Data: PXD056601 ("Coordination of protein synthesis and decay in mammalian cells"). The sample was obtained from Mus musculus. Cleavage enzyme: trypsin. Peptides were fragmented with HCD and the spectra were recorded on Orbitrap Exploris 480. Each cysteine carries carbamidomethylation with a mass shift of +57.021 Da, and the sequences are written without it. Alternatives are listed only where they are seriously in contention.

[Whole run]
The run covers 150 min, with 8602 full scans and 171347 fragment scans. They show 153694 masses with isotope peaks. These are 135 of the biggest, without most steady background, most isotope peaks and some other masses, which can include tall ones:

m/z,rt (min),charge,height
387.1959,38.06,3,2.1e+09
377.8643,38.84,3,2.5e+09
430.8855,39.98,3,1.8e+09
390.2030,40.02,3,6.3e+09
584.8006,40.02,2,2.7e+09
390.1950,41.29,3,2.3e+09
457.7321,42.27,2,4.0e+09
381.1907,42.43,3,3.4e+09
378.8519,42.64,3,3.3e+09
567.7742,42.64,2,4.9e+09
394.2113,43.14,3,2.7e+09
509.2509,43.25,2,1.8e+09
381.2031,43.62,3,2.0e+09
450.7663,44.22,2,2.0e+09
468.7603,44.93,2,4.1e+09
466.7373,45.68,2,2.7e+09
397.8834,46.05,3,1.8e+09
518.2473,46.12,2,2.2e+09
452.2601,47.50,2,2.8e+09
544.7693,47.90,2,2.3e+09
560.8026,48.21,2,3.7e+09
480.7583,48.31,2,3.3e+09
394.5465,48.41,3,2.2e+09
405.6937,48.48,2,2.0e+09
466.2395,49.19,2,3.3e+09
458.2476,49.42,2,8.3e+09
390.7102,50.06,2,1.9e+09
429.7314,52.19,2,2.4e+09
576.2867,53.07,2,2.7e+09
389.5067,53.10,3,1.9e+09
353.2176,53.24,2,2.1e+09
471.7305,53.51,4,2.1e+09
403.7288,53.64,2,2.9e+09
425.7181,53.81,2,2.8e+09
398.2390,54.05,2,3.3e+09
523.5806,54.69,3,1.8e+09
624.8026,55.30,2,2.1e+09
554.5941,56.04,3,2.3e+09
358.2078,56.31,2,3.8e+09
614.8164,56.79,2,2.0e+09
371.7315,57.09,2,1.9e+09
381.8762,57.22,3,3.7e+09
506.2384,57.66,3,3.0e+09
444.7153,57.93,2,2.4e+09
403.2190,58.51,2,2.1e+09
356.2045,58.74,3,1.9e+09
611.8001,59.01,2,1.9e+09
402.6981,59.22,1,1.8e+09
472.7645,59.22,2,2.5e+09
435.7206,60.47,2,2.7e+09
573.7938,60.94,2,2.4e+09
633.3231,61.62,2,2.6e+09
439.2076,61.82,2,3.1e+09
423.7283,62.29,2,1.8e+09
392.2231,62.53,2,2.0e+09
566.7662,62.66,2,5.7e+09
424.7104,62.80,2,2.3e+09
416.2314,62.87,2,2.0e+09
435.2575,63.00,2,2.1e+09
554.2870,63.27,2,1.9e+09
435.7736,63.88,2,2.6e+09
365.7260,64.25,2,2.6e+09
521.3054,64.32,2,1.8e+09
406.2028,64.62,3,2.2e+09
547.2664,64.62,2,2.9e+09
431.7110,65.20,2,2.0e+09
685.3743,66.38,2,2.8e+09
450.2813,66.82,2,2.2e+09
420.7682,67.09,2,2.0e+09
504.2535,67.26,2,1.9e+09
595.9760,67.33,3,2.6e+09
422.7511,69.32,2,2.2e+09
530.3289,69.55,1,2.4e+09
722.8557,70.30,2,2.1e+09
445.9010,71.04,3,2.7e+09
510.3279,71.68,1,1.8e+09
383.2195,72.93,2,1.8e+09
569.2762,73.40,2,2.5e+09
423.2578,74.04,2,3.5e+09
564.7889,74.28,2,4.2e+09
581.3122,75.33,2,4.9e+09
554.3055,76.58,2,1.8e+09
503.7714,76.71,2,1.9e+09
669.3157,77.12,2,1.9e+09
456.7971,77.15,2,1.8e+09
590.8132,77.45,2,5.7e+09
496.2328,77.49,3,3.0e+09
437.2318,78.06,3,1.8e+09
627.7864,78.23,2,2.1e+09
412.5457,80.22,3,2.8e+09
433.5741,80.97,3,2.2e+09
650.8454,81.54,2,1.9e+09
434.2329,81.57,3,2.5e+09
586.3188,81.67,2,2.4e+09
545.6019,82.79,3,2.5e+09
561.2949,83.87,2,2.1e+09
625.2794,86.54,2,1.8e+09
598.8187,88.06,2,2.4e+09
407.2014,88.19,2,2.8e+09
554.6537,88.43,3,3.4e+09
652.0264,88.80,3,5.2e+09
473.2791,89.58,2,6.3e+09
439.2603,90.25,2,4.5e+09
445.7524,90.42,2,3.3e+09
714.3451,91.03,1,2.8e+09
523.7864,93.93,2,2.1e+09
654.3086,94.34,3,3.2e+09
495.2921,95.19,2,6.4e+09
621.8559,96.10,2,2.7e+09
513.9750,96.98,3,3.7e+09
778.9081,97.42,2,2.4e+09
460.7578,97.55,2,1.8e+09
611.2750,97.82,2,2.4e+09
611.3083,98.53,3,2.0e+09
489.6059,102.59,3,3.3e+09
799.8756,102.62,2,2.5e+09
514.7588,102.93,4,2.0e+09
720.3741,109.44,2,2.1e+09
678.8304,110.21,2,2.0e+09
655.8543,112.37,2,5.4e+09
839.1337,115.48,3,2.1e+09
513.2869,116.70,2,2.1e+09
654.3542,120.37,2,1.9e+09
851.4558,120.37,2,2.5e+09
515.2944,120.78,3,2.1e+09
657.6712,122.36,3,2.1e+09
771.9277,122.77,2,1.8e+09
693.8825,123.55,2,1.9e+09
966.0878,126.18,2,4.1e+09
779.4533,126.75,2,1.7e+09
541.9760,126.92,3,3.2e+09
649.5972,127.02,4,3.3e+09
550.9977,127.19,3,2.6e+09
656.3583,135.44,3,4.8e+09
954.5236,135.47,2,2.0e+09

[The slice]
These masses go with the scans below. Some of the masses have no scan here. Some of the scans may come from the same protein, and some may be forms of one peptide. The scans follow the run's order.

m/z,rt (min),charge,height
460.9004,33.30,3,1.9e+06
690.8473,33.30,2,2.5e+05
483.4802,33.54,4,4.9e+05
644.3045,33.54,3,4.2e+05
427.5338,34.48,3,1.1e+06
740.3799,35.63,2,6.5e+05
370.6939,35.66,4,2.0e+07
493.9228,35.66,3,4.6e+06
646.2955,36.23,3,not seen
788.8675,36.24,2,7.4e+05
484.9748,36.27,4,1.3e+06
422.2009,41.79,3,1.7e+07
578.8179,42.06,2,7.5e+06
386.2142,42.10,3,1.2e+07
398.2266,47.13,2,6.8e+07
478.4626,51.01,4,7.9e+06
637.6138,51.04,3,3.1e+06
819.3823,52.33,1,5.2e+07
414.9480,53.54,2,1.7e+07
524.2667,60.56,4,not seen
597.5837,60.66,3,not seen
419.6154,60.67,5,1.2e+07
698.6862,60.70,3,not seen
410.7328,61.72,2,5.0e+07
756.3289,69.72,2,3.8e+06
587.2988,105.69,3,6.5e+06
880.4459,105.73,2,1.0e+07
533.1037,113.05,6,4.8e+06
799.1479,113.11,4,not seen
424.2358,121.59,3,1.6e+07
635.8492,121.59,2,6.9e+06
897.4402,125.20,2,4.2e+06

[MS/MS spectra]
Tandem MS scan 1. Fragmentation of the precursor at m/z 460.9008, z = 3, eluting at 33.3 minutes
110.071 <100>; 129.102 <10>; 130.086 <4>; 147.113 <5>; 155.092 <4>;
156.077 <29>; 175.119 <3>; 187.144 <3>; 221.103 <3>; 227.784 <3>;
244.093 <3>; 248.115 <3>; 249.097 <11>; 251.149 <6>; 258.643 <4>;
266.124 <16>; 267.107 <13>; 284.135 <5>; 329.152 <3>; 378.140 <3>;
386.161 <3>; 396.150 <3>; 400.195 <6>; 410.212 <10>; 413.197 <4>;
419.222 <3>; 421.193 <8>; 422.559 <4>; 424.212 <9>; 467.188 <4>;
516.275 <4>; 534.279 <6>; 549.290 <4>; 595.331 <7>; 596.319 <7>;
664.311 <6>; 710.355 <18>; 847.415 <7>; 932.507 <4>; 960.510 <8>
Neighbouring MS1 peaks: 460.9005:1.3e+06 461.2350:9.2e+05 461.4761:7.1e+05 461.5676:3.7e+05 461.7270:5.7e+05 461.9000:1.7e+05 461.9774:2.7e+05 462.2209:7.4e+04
Interpreted peaks: 156.077 = y1 | 284.135 = y2 | 421.193 = y3 | 534.279 = y4 | 422.559 = y10+++ | 244.093 = b2 | 400.195 = b3 | 596.319 = b5 | 710.355 = b6 | 847.415 = b7 | 424.212 = b7++ | 960.510 = b8 | 549.290 = b9++ | 266.124 = y2-H2O | 267.107 = y2-NH3 | 932.507 = a8 | 251.149 = internal HL | 110.071 = imm H
Match: DQRPVNHLHQH
Assignment confidence: secure
From: Rho GTPase-activating protein 21 (Arhgap21, Q6DFV3)

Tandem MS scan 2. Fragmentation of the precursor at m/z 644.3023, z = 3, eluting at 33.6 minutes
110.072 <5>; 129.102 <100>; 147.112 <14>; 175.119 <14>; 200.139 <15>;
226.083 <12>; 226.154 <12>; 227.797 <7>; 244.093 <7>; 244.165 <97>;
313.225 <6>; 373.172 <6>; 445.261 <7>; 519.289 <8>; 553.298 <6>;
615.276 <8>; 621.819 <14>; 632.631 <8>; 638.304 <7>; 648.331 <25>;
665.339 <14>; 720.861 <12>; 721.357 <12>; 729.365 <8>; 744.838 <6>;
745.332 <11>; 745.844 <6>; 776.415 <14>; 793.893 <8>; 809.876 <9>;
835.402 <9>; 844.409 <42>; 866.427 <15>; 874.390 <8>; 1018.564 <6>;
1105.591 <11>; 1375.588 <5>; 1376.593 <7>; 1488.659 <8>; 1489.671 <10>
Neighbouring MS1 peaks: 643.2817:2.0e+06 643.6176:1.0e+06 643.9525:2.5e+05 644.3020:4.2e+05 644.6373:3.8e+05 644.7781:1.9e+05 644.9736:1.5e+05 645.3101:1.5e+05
Interpreted peaks: 175.119 = y1 | 519.289 = y4 | 648.331 = y5 | 776.415 = y6 | 445.261 = y7++ | 1018.564 = y8 | 1105.591 = y9 | 553.298 = y9++ | 621.819 = y10++ | 665.339 = y11++ | 729.365 = y12++ | 793.893 = y13++ | 844.409 = y14++ | 244.093 = b2 | 720.861 = y12-NH3++ | 835.402 = y14-H2O++ | 226.083 = b2-H2O | 638.304 = prec-H2O+++ | 110.072 = imm H | 721.357 = y12-NH3++ iso1
Match: ENTEQSHSEIKEESKR
Assignment confidence: probable
From: Rho GTPase-activating protein 21 (Arhgap21, Q6DFV3)

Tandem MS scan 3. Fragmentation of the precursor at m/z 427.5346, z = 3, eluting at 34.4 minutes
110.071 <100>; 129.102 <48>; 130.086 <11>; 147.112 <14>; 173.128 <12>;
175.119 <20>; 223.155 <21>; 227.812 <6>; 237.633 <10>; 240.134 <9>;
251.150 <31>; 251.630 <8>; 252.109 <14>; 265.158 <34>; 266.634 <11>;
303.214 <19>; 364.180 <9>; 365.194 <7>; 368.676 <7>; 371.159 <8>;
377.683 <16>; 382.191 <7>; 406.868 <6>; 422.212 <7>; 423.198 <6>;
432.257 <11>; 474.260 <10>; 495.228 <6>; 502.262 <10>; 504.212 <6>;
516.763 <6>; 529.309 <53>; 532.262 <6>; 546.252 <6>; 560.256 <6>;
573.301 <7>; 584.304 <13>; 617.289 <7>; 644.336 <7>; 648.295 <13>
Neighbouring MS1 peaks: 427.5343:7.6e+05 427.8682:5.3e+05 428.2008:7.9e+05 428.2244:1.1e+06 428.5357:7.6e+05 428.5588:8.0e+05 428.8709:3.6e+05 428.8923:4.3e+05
Interpreted peaks: 147.112 = y1 | 422.212 = y3 | 648.295 = y5 | 251.150 = b2 | 365.194 = b3 | 502.262 = b4 | 251.630 = b4++ | 129.102 = y1-H2O | 130.086 = y1-NH3 | 584.304 = y5-CH4SO | 223.155 = a2 | 474.260 = a4 | 110.071 = imm H
Match: IHNHMPEM[+15.9949]QK
Assignment confidence: secure
From: Mitochondrial inner membrane protein OXA1L (Oxa1l, Q8BGA9)
Looks chimeric with: HLMEKDPEKR [z=3] - 175.119 = y1 | 303.214 = y2 | 382.191 = b3 | 432.257 = y3 | 529.309 = y4 | 644.336 = y5

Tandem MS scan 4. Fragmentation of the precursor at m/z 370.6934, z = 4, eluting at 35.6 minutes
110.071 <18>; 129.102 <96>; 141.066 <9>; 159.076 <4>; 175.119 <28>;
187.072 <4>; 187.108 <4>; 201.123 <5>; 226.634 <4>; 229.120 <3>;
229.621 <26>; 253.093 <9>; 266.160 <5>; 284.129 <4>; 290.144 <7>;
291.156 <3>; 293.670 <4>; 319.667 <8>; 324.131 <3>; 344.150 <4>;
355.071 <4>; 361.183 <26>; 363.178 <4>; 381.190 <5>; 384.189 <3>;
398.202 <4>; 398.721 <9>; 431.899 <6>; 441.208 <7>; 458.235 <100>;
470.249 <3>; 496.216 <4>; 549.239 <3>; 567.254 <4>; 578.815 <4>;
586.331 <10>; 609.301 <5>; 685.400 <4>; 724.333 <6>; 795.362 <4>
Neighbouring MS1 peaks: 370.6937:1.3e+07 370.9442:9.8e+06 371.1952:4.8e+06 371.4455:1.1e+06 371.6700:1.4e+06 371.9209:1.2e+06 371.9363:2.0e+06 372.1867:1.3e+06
Interpreted peaks: 175.119 = y1 | 290.144 = y2 | 361.183 = y3 | 458.235 = y4 | 229.621 = y4++ | 586.331 = y5 | 293.670 = y5++ | 685.400 = y6 | 578.815 = y10++ | 431.899 = y11+++ | 470.249 = y12+++ | 187.072 = b2 | 324.131 = b3 | 567.254 = b5 | 284.129 = b5++ | 795.362 = b7 | 441.208 = y4-NH3 | 398.721 = y7-H2O++ | 549.239 = b5-H2O | 159.076 = a2 | 201.123 = internal VE-CO | 229.120 = internal VE | 253.093 = internal DH | 266.160 = internal HK | 381.190 = internal DHK | 496.216 = internal DHKD | 110.071 = imm H
Match: ADHKDVEVKPADR
Assignment confidence: secure
From: Endoplasmic reticulum mannosyl-oligosaccharide 1,2-alpha-mannosidase (Man1b1, A2AJ15)

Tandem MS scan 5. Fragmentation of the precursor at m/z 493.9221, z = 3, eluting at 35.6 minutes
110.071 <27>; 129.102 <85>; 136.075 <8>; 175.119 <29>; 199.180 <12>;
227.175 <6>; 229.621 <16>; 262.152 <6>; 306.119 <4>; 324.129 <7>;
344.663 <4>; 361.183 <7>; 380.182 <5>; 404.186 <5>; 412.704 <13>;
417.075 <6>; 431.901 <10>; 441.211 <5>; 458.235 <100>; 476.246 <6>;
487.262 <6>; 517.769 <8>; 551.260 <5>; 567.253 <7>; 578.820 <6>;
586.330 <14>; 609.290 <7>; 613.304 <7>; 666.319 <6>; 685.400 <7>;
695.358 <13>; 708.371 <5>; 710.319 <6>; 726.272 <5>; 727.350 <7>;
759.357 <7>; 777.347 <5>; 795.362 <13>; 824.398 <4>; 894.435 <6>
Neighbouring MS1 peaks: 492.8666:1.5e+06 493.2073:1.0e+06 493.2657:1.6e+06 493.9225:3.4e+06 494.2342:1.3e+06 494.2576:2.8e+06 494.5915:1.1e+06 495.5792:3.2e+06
Same neutral mass as scan 4, in a different charge state and at about the same time. The peaks in common include that scan's y1, y3, y4, y4++, y5, y6, y10++ and y11+++.
Interpreted peaks: 175.119 = y1 | 361.183 = y3 | 458.235 = y4 | 229.621 = y4++ | 586.330 = y5 | 685.400 = y6 | 578.820 = y10++ | 431.901 = y11+++ | 324.129 = b3 | 567.253 = b5 | 666.319 = b6 | 795.362 = b7 | 894.435 = b8 | 441.211 = y4-NH3 | 306.119 = b3-H2O | 777.347 = b7-H2O | 110.071 = imm H
Match: ADHKDVEVKPADR
Assignment confidence: secure
From: Endoplasmic reticulum mannosyl-oligosaccharide 1,2-alpha-mannosidase (Man1b1, A2AJ15)

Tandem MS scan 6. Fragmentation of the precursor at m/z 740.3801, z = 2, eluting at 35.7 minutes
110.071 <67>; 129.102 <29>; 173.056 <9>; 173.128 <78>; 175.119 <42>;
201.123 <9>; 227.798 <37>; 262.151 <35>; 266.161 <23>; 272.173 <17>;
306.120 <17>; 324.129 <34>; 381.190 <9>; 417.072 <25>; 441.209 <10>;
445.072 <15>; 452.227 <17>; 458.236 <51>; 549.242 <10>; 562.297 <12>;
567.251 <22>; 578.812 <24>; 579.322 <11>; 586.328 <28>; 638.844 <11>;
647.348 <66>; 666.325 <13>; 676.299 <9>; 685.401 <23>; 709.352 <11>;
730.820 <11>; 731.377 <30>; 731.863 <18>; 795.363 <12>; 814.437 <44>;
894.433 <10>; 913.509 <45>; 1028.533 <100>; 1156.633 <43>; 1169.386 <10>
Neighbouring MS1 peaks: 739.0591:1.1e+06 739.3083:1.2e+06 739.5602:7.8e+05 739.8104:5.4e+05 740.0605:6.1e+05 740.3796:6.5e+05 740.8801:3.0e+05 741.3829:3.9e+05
The same neutral mass as scan 4, at another charge and at about the same time. Shared peaks include scan 4's b3, b5, b7, y1, y4, y5, y6 and y10++.
Interpreted peaks: 175.119 = y1 | 458.236 = y4 | 586.328 = y5 | 685.401 = y6 | 814.437 = y7 | 913.509 = y8 | 1028.533 = y9 | 1156.633 = y10 | 578.812 = y10++ | 647.348 = y11++ | 324.129 = b3 | 452.227 = b4 | 567.251 = b5 | 666.325 = b6 | 795.363 = b7 | 894.433 = b8 | 441.209 = y4-NH3 | 638.844 = y11-NH3++ | 306.120 = b3-H2O | 549.242 = b5-H2O | 731.377 = prec-H2O++ | 731.863 = prec-NH3++ | 266.161 = internal HK | 381.190 = internal DHK | 110.071 = imm H
Match: ADHKDVEVKPADR
Assignment confidence: secure
From: Endoplasmic reticulum mannosyl-oligosaccharide 1,2-alpha-mannosidase (Man1b1, A2AJ15)

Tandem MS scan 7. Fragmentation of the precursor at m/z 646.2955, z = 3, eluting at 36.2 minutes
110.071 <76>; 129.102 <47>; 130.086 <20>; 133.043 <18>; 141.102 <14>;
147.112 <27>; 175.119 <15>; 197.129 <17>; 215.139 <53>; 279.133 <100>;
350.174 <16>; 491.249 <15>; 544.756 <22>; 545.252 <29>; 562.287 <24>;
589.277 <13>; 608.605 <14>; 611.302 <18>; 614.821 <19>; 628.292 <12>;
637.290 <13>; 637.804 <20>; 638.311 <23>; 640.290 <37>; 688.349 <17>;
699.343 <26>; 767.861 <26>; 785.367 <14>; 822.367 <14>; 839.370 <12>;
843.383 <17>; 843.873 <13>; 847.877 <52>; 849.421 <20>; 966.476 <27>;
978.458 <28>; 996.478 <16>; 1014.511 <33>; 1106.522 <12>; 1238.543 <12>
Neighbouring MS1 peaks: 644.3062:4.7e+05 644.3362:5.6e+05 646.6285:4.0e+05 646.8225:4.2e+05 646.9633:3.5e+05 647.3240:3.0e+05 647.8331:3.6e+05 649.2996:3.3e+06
Interpreted peaks: 147.112 = y1 | 491.249 = y4 | 562.287 = y5 | 699.343 = y6 | 350.174 = y6++ | 767.861 = y13++ | 847.877 = y14++ | 1238.543 = b10 | 129.102 = y1-H2O | 130.086 = y1-NH3 | 545.252 = y5-NH3 | 637.290 = y11-H2O++ | 839.370 = y14-NH3++ | 628.292 = b5-H2O | 822.367 = b14-H2O++ | 215.139 = a2 | 640.290 = prec-H2O+++ | 110.071 = imm H | 133.043 = imm C(cam)
Match: ELCSRPPTCHHASQEK
Assignment confidence: probable
From: Nuclear transcription factor, X-box binding-like 1 (Nfxl1, E9Q8I7)

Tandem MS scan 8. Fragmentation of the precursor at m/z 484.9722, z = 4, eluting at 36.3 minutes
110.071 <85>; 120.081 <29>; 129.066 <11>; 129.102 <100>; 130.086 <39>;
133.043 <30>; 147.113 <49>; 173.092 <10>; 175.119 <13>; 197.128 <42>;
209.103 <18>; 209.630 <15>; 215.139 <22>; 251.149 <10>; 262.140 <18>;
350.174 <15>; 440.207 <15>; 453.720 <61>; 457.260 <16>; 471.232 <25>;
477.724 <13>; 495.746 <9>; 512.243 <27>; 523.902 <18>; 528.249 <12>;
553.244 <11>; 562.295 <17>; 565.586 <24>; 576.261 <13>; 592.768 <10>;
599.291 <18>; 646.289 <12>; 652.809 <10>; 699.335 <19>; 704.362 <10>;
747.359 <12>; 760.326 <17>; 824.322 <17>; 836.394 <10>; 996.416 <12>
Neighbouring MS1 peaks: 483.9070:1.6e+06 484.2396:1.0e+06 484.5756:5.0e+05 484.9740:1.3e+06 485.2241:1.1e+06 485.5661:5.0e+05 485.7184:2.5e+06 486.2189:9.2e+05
The same neutral mass as scan 7, at another charge and at about the same time. The peaks in common include scan 7's y1, y6 and y6++.
Interpreted peaks: 147.113 = y1 | 699.335 = y6 | 350.174 = y6++ | 836.394 = y7 | 996.416 = y8 | 512.243 = y13+++ | 565.586 = y14+++ | 646.289 = b5 | 471.232 = b8++ | 129.102 = y1-H2O | 130.086 = y1-NH3 | 215.139 = a2 | 110.071 = imm H | 133.043 = imm C(cam)
Match: ELCSRPPTCHHASQEK
Assignment confidence: probable
From: Nuclear transcription factor, X-box binding-like 1 (Nfxl1, E9Q8I7)

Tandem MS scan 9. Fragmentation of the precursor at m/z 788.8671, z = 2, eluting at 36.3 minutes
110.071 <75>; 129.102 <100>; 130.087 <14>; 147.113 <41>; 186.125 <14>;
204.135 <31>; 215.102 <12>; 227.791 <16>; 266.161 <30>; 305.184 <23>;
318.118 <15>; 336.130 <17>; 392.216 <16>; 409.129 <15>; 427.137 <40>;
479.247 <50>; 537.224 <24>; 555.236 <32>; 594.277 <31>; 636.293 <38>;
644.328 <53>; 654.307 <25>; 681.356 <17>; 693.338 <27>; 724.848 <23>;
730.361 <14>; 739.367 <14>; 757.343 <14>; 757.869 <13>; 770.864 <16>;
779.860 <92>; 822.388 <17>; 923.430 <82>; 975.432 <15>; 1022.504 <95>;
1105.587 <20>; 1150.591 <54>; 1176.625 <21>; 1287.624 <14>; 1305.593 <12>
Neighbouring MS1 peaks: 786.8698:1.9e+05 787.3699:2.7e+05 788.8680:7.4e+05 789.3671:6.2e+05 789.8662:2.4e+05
Interpreted peaks: 147.113 = y1 | 204.135 = y2 | 305.184 = y3 | 392.216 = y4 | 479.247 = y5 | 594.277 = y6 | 693.338 = y7 | 822.388 = y8 | 923.430 = y9 | 1022.504 = y10 | 1150.591 = y11 | 644.328 = y12++ | 427.137 = b3 | 555.236 = b4 | 654.307 = b5 | 129.102 = y1-H2O | 130.087 = y1-NH3 | 186.125 = y2-H2O | 409.129 = b3-H2O | 537.224 = b4-H2O | 636.293 = b5-H2O | 779.860 = prec-H2O++ | 215.102 = internal VD | 266.161 = internal HK | 110.071 = imm H
Match: ECHKVTEVDSSTGK
Assignment confidence: secure
From: Nuclear transcription factor, X-box binding-like 1 (Nfxl1, E9Q8I7)

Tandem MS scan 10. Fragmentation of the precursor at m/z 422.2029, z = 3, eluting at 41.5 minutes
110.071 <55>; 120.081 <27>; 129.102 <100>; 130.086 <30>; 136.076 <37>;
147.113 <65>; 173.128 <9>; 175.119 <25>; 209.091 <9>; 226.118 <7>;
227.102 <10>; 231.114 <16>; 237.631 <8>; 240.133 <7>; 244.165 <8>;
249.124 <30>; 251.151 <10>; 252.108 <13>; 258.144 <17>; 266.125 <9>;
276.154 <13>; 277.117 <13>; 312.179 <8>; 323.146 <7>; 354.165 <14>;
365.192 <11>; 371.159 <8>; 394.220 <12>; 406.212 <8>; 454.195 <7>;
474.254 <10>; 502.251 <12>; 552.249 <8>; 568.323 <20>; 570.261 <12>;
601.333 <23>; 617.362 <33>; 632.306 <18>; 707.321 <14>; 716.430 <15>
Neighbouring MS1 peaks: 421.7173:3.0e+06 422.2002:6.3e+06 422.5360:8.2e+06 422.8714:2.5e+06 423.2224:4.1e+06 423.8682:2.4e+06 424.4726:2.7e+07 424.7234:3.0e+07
Against scan 3, this peptide measures about 16.00 Da lighter. Recurring here: that scan's b2, b3, b4 and y1. Moved by the same mass: that scan's y3 to 406.212, y5 to 632.306.
Interpreted peaks: 147.113 = y1 | 406.212 = y3 | 632.306 = y5 | 251.151 = b2 | 365.192 = b3 | 502.251 = b4 | 129.102 = y1-H2O | 130.086 = y1-NH3 | 258.144 = y2-NH3 | 474.254 = a4 | 110.071 = imm H
Match: IHNHMPEMQK
Assignment confidence: secure
From: Mitochondrial inner membrane protein OXA1L (Oxa1l, Q8BGA9)

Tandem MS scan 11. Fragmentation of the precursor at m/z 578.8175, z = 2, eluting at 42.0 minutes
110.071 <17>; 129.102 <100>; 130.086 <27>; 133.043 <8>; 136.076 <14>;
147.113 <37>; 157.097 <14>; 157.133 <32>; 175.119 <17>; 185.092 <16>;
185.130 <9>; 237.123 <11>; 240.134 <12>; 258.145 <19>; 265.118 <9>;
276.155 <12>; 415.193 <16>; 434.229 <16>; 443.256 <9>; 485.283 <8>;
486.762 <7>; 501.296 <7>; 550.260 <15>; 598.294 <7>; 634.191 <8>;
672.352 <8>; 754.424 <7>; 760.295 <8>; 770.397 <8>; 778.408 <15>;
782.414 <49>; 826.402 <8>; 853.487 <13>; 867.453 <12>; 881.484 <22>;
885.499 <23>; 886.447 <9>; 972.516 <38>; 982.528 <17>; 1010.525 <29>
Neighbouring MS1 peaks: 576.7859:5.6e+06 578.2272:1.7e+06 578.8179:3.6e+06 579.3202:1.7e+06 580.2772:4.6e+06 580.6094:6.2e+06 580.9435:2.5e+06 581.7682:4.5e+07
Interpreted peaks: 147.113 = y1 | 276.155 = y2 | 672.352 = y6 | 972.516 = y9 | 486.762 = y9++ | 185.130 = b2 | 485.283 = b5 | 782.414 = b8 | 881.484 = b9 | 1010.525 = b10 | 129.102 = y1-H2O | 130.086 = y1-NH3 | 258.145 = y2-H2O | 157.133 = a2 | 754.424 = a8 | 853.487 = a9 | 982.528 = a10
Match: ALSGRPAEVEK
Assignment confidence: secure
From: Endoplasmic reticulum mannosyl-oligosaccharide 1,2-alpha-mannosidase (Man1b1, A2AJ15)

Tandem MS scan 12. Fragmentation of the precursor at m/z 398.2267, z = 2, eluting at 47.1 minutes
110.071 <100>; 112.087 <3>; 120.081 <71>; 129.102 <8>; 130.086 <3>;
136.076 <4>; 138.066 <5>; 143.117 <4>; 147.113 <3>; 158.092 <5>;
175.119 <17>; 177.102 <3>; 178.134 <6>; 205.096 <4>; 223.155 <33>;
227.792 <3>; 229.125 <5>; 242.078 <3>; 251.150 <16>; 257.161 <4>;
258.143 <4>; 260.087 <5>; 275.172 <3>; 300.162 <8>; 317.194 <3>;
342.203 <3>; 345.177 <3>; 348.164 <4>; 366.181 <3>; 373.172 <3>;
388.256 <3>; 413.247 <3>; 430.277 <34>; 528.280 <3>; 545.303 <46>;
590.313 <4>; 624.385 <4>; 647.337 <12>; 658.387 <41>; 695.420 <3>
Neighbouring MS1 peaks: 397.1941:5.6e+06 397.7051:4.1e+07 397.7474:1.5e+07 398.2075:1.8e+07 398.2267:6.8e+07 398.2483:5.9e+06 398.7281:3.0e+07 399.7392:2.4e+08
Interpreted peaks: 175.119 = y1 | 317.194 = y3 | 430.277 = y4 | 545.303 = y5 | 658.387 = y6 | 251.150 = b2 | 366.181 = b3 | 158.092 = y1-NH3 | 413.247 = y4-NH3 | 528.280 = y5-NH3 | 348.164 = b3-H2O | 223.155 = a2 | 342.203 = internal LDL | 110.071 = imm H | 112.087 = imm R-NH3
Match: HLDLAAR
Assignment confidence: secure
From: Mitochondrial inner membrane protein OXA1L (Oxa1l, Q8BGA9)

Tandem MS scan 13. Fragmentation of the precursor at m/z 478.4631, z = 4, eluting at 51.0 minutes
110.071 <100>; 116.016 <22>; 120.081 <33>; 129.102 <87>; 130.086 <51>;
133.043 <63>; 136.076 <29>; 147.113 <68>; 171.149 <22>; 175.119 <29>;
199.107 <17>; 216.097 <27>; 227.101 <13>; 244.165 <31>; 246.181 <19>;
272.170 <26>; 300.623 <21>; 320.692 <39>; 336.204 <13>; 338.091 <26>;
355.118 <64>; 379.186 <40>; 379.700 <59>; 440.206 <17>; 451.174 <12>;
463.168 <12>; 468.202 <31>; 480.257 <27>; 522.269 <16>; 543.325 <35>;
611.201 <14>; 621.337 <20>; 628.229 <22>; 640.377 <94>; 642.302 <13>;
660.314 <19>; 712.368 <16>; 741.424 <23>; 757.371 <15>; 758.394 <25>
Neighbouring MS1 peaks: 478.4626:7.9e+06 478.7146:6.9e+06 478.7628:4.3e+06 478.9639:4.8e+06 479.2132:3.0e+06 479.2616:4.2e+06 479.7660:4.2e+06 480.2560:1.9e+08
Interpreted peaks: 147.113 = y1 | 246.181 = y2 | 642.302 = y11++ | 355.118 = b3 | 468.202 = b4 | 628.229 = b5 | 129.102 = y1-H2O | 130.086 = y1-NH3 | 133.043 = a1 | 440.206 = a4 | 110.071 = imm H
Match: CGHLCPESCHDQALVK
Assignment confidence: probable
From: Nuclear transcription factor, X-box binding-like 1 (Nfxl1, E9Q8I7)
Looks chimeric with: VVHVNGFGK [z=2] - 336.204 = b3 | 522.269 = y5 | 621.337 = y6 | 758.394 = y7

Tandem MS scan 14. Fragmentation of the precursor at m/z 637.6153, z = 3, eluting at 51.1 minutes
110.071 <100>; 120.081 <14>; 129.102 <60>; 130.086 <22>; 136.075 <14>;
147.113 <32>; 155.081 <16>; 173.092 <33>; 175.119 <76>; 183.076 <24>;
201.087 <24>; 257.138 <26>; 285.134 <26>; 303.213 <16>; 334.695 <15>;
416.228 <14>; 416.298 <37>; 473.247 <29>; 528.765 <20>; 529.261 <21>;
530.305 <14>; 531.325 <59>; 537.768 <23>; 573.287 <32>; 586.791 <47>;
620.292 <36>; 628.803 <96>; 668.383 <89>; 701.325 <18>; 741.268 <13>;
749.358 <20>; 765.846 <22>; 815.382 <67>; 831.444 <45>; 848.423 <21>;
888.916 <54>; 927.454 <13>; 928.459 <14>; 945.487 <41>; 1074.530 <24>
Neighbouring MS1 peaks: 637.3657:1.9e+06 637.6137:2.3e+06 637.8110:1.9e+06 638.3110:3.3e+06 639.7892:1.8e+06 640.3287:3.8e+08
Interpreted peaks: 147.113 = y1 | 529.261 = y9++ | 741.268 = b12++ | 129.102 = y1-H2O | 130.086 = y1-NH3 | 110.071 = imm H
Match: CGHLCPESCHDQALVK
Assignment confidence: uncertain
From: Nuclear transcription factor, X-box binding-like 1 (Nfxl1, E9Q8I7), if the peptide is right

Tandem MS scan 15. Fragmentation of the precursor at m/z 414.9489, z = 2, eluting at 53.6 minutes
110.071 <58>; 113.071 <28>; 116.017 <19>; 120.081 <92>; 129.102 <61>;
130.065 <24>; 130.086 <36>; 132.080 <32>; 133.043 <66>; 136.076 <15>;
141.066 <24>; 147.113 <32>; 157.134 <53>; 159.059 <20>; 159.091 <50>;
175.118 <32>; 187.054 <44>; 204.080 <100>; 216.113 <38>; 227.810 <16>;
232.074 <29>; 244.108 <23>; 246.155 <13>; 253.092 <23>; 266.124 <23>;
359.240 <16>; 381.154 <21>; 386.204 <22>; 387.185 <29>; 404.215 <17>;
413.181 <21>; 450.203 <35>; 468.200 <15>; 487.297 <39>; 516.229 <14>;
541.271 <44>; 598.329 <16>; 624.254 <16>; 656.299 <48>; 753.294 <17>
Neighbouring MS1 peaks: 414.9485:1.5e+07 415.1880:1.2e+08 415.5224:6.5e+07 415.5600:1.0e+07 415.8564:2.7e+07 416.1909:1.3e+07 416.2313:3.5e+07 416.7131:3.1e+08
Interpreted peaks: -
Match: none found

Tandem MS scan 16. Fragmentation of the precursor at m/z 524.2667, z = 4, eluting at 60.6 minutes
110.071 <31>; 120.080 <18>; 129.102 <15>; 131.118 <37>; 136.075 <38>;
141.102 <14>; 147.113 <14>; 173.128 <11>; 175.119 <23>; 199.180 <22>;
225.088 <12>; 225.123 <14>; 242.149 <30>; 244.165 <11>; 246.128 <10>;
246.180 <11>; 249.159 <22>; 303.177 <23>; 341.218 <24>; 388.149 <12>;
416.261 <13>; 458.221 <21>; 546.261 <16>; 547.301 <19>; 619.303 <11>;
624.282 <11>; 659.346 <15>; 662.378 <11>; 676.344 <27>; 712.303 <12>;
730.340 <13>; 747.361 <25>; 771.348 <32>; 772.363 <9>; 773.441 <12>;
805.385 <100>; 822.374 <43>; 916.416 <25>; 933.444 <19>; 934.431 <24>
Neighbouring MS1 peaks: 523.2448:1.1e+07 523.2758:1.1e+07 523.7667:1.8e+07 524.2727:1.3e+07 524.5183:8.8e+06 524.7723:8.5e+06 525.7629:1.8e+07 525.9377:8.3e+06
Interpreted peaks: 147.113 = y1 | 244.165 = y2 | 341.218 = y3 | 659.346 = b11++ | 129.102 = y1-H2O | 547.301 = y5-H2O | 712.303 = b6-NH3 | 110.071 = imm H | 120.080 = imm F
Match: QTFTHNPLLQHDPSHPPK
Assignment confidence: uncertain
From: Mitochondrial inner membrane protein OXA1L (Oxa1l, Q8BGA9), if the peptide is right
Looks chimeric with: LQEEMLQR [z=2] - 175.119 = y1 | 242.149 = b2 | 303.177 = y2 | 416.261 = y3 | 676.344 = y5 | 805.385 = y6 | 933.444 = y7

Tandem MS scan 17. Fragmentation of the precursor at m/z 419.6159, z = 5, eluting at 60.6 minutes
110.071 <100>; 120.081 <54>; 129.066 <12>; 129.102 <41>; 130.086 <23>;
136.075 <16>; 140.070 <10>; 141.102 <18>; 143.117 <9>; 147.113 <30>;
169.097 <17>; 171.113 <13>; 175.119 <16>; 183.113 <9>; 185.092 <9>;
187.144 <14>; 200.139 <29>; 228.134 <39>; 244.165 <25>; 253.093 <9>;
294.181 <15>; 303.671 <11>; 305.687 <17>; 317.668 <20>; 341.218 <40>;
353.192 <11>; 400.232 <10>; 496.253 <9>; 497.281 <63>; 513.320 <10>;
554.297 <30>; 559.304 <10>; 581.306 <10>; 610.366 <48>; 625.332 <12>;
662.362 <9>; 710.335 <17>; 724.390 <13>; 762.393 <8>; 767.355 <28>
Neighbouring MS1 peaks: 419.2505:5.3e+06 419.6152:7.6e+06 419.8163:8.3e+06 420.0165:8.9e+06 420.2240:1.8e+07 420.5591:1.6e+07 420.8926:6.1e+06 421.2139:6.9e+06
Interpreted peaks: 147.113 = y1 | 244.165 = y2 | 341.218 = y3 | 171.113 = y3++ | 662.362 = y6 | 129.102 = y1-H2O | 130.086 = y1-NH3 | 110.071 = imm H | 120.081 = imm F
Match: QTFTHNPLLQHDPSHPPK
Assignment confidence: uncertain
From: Mitochondrial inner membrane protein OXA1L (Oxa1l, Q8BGA9), if the peptide is right

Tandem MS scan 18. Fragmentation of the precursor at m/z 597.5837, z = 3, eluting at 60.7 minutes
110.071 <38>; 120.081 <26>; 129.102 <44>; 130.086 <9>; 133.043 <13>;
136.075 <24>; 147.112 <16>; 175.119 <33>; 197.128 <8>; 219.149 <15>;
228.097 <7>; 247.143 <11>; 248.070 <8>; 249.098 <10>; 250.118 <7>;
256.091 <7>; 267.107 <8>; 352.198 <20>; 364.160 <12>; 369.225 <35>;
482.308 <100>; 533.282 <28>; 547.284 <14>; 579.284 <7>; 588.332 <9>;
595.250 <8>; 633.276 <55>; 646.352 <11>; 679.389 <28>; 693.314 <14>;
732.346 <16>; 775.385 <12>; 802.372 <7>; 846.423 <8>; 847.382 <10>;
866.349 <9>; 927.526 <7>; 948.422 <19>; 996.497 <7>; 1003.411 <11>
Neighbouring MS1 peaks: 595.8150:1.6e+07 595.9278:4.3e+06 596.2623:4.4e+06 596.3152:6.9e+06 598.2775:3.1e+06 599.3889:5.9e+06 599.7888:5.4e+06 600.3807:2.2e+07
Interpreted peaks: 147.112 = y1 | 364.160 = y3 | 866.349 = y7 | 1003.411 = y8 | 595.250 = y9++ | 693.314 = y11++ | 248.070 = b2 | 129.102 = y1-H2O | 130.086 = y1-NH3 | 110.071 = imm H | 133.043 = imm C(cam)
Match: SCASPVWHCDQVCGK
Assignment confidence: secure
From: Nuclear transcription factor, X-box binding-like 1 (Nfxl1, E9Q8I7)

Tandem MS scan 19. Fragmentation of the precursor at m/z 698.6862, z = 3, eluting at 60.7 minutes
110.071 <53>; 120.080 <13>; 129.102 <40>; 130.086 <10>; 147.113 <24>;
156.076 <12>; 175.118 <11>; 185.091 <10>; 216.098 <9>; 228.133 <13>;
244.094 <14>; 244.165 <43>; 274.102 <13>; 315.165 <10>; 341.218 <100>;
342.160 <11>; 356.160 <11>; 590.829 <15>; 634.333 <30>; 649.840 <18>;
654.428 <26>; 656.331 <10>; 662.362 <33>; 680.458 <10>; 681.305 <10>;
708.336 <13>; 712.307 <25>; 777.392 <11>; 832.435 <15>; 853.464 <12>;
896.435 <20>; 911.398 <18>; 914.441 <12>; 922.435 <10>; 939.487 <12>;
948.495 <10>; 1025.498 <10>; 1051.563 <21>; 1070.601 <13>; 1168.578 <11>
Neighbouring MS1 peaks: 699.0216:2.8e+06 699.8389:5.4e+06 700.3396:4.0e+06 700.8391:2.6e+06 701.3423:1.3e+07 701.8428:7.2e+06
Interpreted peaks: 147.113 = y1 | 244.165 = y2 | 341.218 = y3 | 662.362 = y6 | 777.392 = y7 | 914.441 = y8 | 129.102 = y1-H2O | 130.086 = y1-NH3 | 896.435 = y8-H2O | 712.307 = b6-NH3 | 356.160 = b6-H2O++ | 922.435 = b8-NH3 | 708.336 = b12-NH3++ | 185.091 = internal PS | 110.071 = imm H | 120.080 = imm F
Match: QTFTHNPLLQHDPSHPPK
Assignment confidence: probable
From: Mitochondrial inner membrane protein OXA1L (Oxa1l, Q8BGA9)

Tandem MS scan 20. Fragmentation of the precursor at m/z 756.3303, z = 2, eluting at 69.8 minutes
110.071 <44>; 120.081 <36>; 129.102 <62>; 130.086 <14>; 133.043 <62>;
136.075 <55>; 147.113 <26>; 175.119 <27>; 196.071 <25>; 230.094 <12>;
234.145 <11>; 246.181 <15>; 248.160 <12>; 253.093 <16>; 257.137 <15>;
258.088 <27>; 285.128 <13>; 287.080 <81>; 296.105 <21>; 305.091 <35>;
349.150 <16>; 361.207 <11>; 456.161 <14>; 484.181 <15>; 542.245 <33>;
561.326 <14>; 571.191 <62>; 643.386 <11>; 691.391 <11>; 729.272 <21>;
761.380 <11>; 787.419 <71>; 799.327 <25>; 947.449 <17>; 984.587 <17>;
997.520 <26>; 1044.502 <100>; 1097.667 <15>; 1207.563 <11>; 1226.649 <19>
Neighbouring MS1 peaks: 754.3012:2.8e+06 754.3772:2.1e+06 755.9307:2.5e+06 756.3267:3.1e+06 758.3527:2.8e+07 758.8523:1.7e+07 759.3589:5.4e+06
Interpreted peaks: 147.113 = y1 | 246.181 = y2 | 361.207 = y3 | 561.326 = y5 | 787.419 = y7 | 947.449 = y8 | 1044.502 = y9 | 1207.563 = y10 | 305.091 = b3 | 129.102 = y1-H2O | 130.086 = y1-NH3 | 287.080 = b3-H2O | 542.245 = internal PETVD | 133.043 = imm C(cam) | 136.075 = imm Y
Match: GSCYPCPETVDVK
Assignment confidence: secure
From: Nuclear transcription factor, X-box binding-like 1 (Nfxl1, E9Q8I7)

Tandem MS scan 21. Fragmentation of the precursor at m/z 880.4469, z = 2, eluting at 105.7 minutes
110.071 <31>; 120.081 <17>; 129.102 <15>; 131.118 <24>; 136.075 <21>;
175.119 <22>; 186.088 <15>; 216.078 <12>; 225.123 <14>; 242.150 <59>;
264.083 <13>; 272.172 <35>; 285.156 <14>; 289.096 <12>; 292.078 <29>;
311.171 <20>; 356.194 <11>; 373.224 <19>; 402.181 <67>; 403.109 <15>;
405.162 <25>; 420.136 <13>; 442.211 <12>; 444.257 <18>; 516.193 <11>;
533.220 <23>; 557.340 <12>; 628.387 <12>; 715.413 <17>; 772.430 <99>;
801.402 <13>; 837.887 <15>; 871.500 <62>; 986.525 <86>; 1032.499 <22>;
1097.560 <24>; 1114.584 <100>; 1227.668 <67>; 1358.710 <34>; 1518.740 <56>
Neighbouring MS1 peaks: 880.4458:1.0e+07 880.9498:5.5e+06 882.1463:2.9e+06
Interpreted peaks: 175.119 = y1 | 272.172 = y2 | 373.224 = y3 | 444.257 = y4 | 557.340 = y5 | 715.413 = y7 | 772.430 = y8 | 871.500 = y9 | 986.525 = y10 | 1114.584 = y11 | 1227.668 = y12 | 1358.710 = y13 | 1518.740 = y14 | 242.150 = b2 | 402.181 = b3 | 533.220 = b4 | 356.194 = y3-NH3 | 1097.560 = y11-NH3 | 225.123 = b2-NH3 | 516.193 = b4-NH3 | 264.083 = internal CM-CO | 289.096 = internal QC | 292.078 = internal CM | 405.162 = internal CML | 420.136 = internal QCM
Match: IQCMLQDVGSALATPR
Assignment confidence: secure
From: Corrinoid adenosyltransferase MMAB (Mmab, Q9D273)

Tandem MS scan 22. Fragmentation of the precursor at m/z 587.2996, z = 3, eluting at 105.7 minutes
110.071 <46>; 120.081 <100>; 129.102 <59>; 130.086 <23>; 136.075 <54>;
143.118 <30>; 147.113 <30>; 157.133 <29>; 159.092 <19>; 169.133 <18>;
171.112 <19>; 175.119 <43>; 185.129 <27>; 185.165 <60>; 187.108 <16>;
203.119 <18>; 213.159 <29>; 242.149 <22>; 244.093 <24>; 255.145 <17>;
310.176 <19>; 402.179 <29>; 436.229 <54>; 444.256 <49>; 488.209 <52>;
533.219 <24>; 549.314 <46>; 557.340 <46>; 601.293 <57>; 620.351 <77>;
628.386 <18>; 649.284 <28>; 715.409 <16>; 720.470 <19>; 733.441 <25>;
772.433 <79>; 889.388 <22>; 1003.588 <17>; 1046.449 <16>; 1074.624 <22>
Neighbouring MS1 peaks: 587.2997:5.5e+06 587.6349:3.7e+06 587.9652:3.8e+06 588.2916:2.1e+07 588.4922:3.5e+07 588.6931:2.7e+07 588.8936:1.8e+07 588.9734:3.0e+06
Same neutral mass as scan 21, in a different charge state and at about the same time. The peaks in common include scan 21's b2, b3, b4, y1, y4, y5, y7 and y8.
Interpreted peaks: 175.119 = y1 | 444.256 = y4 | 557.340 = y5 | 715.409 = y7 | 772.433 = y8 | 242.149 = b2 | 402.179 = b3 | 533.219 = b4 | 889.388 = b7 | 255.145 = y2-NH3
Match: IQCMLQDVGSALATPR
Assignment confidence: secure
From: Corrinoid adenosyltransferase MMAB (Mmab, Q9D273)

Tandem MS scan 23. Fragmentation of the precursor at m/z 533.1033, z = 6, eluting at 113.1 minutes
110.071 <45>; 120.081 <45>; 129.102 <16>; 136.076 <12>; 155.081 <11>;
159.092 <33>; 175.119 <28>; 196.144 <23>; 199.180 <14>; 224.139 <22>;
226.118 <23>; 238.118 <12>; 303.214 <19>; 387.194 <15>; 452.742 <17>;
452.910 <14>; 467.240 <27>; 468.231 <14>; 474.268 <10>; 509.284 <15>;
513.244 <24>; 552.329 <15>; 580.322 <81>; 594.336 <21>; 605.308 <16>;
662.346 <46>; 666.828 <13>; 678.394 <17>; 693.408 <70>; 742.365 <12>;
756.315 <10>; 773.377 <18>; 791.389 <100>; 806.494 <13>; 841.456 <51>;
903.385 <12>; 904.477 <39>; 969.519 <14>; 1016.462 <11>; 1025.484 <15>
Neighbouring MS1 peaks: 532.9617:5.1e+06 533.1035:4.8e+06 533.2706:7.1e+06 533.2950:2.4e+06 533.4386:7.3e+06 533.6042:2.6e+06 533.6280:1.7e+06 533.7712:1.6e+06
Interpreted peaks: 175.119 = y1 | 474.268 = y4 | 605.308 = y5 | 742.365 = y6 | 1025.484 = y9 | 513.244 = y9++ | 666.828 = y12++ | 756.315 = b6 | 903.385 = b7 | 1016.462 = b8 | 110.071 = imm H | 120.081 = imm F
Match: MDHLVCFLPGTLALGVHHGLPADHMDLAR
Assignment confidence: probable
From: Endoplasmic reticulum mannosyl-oligosaccharide 1,2-alpha-mannosidase (Man1b1, A2AJ15)

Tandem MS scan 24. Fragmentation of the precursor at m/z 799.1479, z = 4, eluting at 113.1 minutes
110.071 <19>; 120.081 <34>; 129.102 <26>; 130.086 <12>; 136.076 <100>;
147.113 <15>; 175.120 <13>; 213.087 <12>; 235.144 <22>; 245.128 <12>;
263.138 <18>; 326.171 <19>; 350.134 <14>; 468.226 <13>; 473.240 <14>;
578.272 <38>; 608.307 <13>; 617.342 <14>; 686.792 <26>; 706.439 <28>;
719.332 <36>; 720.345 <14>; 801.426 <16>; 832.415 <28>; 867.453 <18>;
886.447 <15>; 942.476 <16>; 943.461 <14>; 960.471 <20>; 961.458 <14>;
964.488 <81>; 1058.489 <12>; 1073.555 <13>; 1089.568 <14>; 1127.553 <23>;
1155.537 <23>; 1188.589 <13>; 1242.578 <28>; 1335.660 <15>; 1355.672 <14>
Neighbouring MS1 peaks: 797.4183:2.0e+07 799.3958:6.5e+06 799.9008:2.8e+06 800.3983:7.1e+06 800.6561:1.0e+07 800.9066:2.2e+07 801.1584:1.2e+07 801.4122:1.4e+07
Interpreted peaks: 175.120 = y1 | 1089.568 = y21++ | 578.272 = b5-H2O | 110.071 = imm H | 120.081 = imm F
Match: MDHLVCFLPGTLALGVHHGLPADHMDLAR
Assignment confidence: uncertain
From: Endoplasmic reticulum mannosyl-oligosaccharide 1,2-alpha-mannosidase (Man1b1, A2AJ15), if the peptide is right

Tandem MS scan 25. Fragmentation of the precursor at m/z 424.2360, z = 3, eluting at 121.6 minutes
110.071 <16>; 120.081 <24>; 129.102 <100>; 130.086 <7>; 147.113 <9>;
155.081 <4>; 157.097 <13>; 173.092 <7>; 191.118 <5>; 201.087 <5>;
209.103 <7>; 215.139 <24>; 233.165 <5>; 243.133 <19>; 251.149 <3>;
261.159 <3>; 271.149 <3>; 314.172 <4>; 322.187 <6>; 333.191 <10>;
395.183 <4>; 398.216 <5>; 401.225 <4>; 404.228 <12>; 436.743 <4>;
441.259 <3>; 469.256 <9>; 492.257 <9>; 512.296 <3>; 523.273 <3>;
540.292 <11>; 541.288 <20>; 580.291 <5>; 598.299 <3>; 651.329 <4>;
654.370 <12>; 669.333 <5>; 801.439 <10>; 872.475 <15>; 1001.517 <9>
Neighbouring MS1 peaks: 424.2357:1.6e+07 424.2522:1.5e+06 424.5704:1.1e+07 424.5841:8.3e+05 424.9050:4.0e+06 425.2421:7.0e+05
Interpreted peaks: 147.113 = y1 | 333.191 = y2 | 404.228 = y3 | 541.288 = y4 | 271.149 = y4++ | 654.370 = y5 | 801.439 = y6 | 401.225 = y6++ | 872.475 = y7 | 436.743 = y7++ | 1001.517 = y8 | 157.097 = b2 | 130.086 = y1-NH3 | 523.273 = y4-H2O | 492.257 = y8-H2O++ | 129.102 = a2 | 173.092 = internal EA-CO | 201.087 = internal EA | 209.103 = internal HA | 215.139 = internal IE-CO | 233.165 = internal FL-CO | 243.133 = internal IE | 251.149 = internal LH | 261.159 = internal FL | 314.172 = internal IEA | 322.187 = internal LHA | 395.183 = internal HAW | 398.216 = internal FLH | 469.256 = internal AFLH | 110.071 = imm H | 120.081 = imm F
Match: GVIEAFLHAWK
Assignment confidence: secure
From: Endoplasmic reticulum mannosyl-oligosaccharide 1,2-alpha-mannosidase (Man1b1, A2AJ15)

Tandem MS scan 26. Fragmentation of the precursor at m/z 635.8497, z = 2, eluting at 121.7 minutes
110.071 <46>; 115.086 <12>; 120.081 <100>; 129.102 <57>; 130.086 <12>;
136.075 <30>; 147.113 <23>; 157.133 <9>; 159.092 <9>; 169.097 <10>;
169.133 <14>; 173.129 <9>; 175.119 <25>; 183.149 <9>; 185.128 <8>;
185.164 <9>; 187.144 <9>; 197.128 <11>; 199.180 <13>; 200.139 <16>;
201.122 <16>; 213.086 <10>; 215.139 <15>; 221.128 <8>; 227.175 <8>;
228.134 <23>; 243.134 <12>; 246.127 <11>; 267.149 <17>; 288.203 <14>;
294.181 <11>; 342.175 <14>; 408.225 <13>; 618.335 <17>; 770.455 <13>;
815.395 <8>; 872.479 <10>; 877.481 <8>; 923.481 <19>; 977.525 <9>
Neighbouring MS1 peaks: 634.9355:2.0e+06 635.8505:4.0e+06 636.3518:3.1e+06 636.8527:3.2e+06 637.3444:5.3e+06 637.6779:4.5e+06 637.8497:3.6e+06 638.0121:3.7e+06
Interpreted peaks: 147.113 = y1 | 872.479 = y7 | 130.086 = y1-NH3 | 129.102 = a2 | 110.071 = imm H | 120.081 = imm F | 159.092 = imm W
Match: GVIEAFLHAWK
Assignment confidence: uncertain
From: Endoplasmic reticulum mannosyl-oligosaccharide 1,2-alpha-mannosidase (Man1b1, A2AJ15), if the peptide is right

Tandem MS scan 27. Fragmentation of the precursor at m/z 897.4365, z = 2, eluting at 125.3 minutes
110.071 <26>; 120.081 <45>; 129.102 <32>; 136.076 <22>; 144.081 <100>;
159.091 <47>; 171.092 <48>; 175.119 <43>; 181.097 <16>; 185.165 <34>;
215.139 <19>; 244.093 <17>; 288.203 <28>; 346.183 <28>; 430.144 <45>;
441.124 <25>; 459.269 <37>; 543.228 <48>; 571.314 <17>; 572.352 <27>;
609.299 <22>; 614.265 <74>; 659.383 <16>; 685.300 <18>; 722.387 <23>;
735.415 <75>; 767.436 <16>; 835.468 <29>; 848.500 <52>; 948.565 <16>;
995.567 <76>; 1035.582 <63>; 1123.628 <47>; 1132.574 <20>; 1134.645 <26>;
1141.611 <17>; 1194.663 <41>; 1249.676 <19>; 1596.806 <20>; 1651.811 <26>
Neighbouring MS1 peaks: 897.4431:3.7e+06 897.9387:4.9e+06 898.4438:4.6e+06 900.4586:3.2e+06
Interpreted peaks: 175.119 = y1 | 609.299 = y5 | 722.387 = y6 | 835.468 = y7 | 1035.582 = y9 | 1134.645 = y10 | 1249.676 = y11 | 136.076 = imm Y | 159.091 = imm W
Match: WDDQDVSLLLAEAYR
Assignment confidence: secure
From: TBC1 domain family member 22A (Tbc1d22a, Q8R5A6)

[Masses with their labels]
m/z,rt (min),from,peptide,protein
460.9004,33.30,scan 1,DQRPVNHLHQH,Arhgap21
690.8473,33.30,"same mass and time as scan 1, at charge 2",DQRPVNHLHQH,Arhgap21
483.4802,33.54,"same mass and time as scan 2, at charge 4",ENTEQSHSEIKEESKR,Arhgap21
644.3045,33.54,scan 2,ENTEQSHSEIKEESKR,Arhgap21
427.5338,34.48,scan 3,IHNHMPEM[+15.9949]QK,Oxa1l
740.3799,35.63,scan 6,ADHKDVEVKPADR,Man1b1
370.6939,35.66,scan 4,ADHKDVEVKPADR,Man1b1
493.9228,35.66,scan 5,ADHKDVEVKPADR,Man1b1
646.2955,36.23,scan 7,ELCSRPPTCHHASQEK,Nfxl1
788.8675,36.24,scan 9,ECHKVTEVDSSTGK,Nfxl1
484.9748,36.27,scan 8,ELCSRPPTCHHASQEK,Nfxl1
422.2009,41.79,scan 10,IHNHMPEMQK,Oxa1l
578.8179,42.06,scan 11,ALSGRPAEVEK,Man1b1
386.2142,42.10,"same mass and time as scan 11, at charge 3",ALSGRPAEVEK,Man1b1
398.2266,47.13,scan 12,HLDLAAR,Oxa1l
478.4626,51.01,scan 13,CGHLCPESCHDQALVK,Nfxl1
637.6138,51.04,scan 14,CGHLCPESCHDQALVK (uncertain),"Nfxl1, if the peptide is right"
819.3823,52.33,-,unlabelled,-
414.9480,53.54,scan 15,unlabelled,-
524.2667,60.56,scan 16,QTFTHNPLLQHDPSHPPK (uncertain),"Oxa1l, if the peptide is right"
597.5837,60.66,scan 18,SCASPVWHCDQVCGK,Nfxl1
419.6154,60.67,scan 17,QTFTHNPLLQHDPSHPPK (uncertain),"Oxa1l, if the peptide is right"
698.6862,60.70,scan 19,QTFTHNPLLQHDPSHPPK,Oxa1l
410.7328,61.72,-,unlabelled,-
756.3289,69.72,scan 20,GSCYPCPETVDVK,Nfxl1
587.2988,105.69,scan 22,IQCMLQDVGSALATPR,Mmab
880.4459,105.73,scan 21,IQCMLQDVGSALATPR,Mmab
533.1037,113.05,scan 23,MDHLVCFLPGTLALGVHHGLPADHMDLAR,Man1b1
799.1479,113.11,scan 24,MDHLVCFLPGTLALGVHHGLPADHMDLAR (only a guess),"Man1b1, if the peptide is right"
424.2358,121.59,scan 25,GVIEAFLHAWK,Man1b1
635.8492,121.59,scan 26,GVIEAFLHAWK (uncertain),"Man1b1, if the peptide is right"
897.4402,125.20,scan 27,WDDQDVSLLLAEAYR,Tbc1d22a

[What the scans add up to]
- Scans 1 and 2: 2 peptides of Rho GTPase-activating protein 21 (Arhgap21, Q6DFV3). These scans cover residues 642-652 and 1439-1454 of its 1945 residues.
- Scans 3, 10, 12 and 19: 3 peptides of Mitochondrial inner membrane protein OXA1L (Oxa1l, Q8BGA9). These scans cover residues 164-173, 383-389 and 394-411 of its 433 residues. Scans 16 and 17 may belong here too.
- Scans 4, 5, 6, 11, 23 and 25: 4 peptides of Endoplasmic reticulum mannosyl-oligosaccharide 1,2-alpha-mannosidase (Man1b1, A2AJ15). These scans cover residues 76-86, 211-221, 481-509 and 539-551 of its 658 residues. Scans 24 and 26 may belong here too.
- Scans 7, 8, 9, 13, 18 and 20: 5 peptides of Nuclear transcription factor, X-box binding-like 1 (Nfxl1, E9Q8I7). These scans cover residues 360-374, 522-534, 559-574, 596-611 and 685-698 of its 918 residues. Scan 14 may belong here too.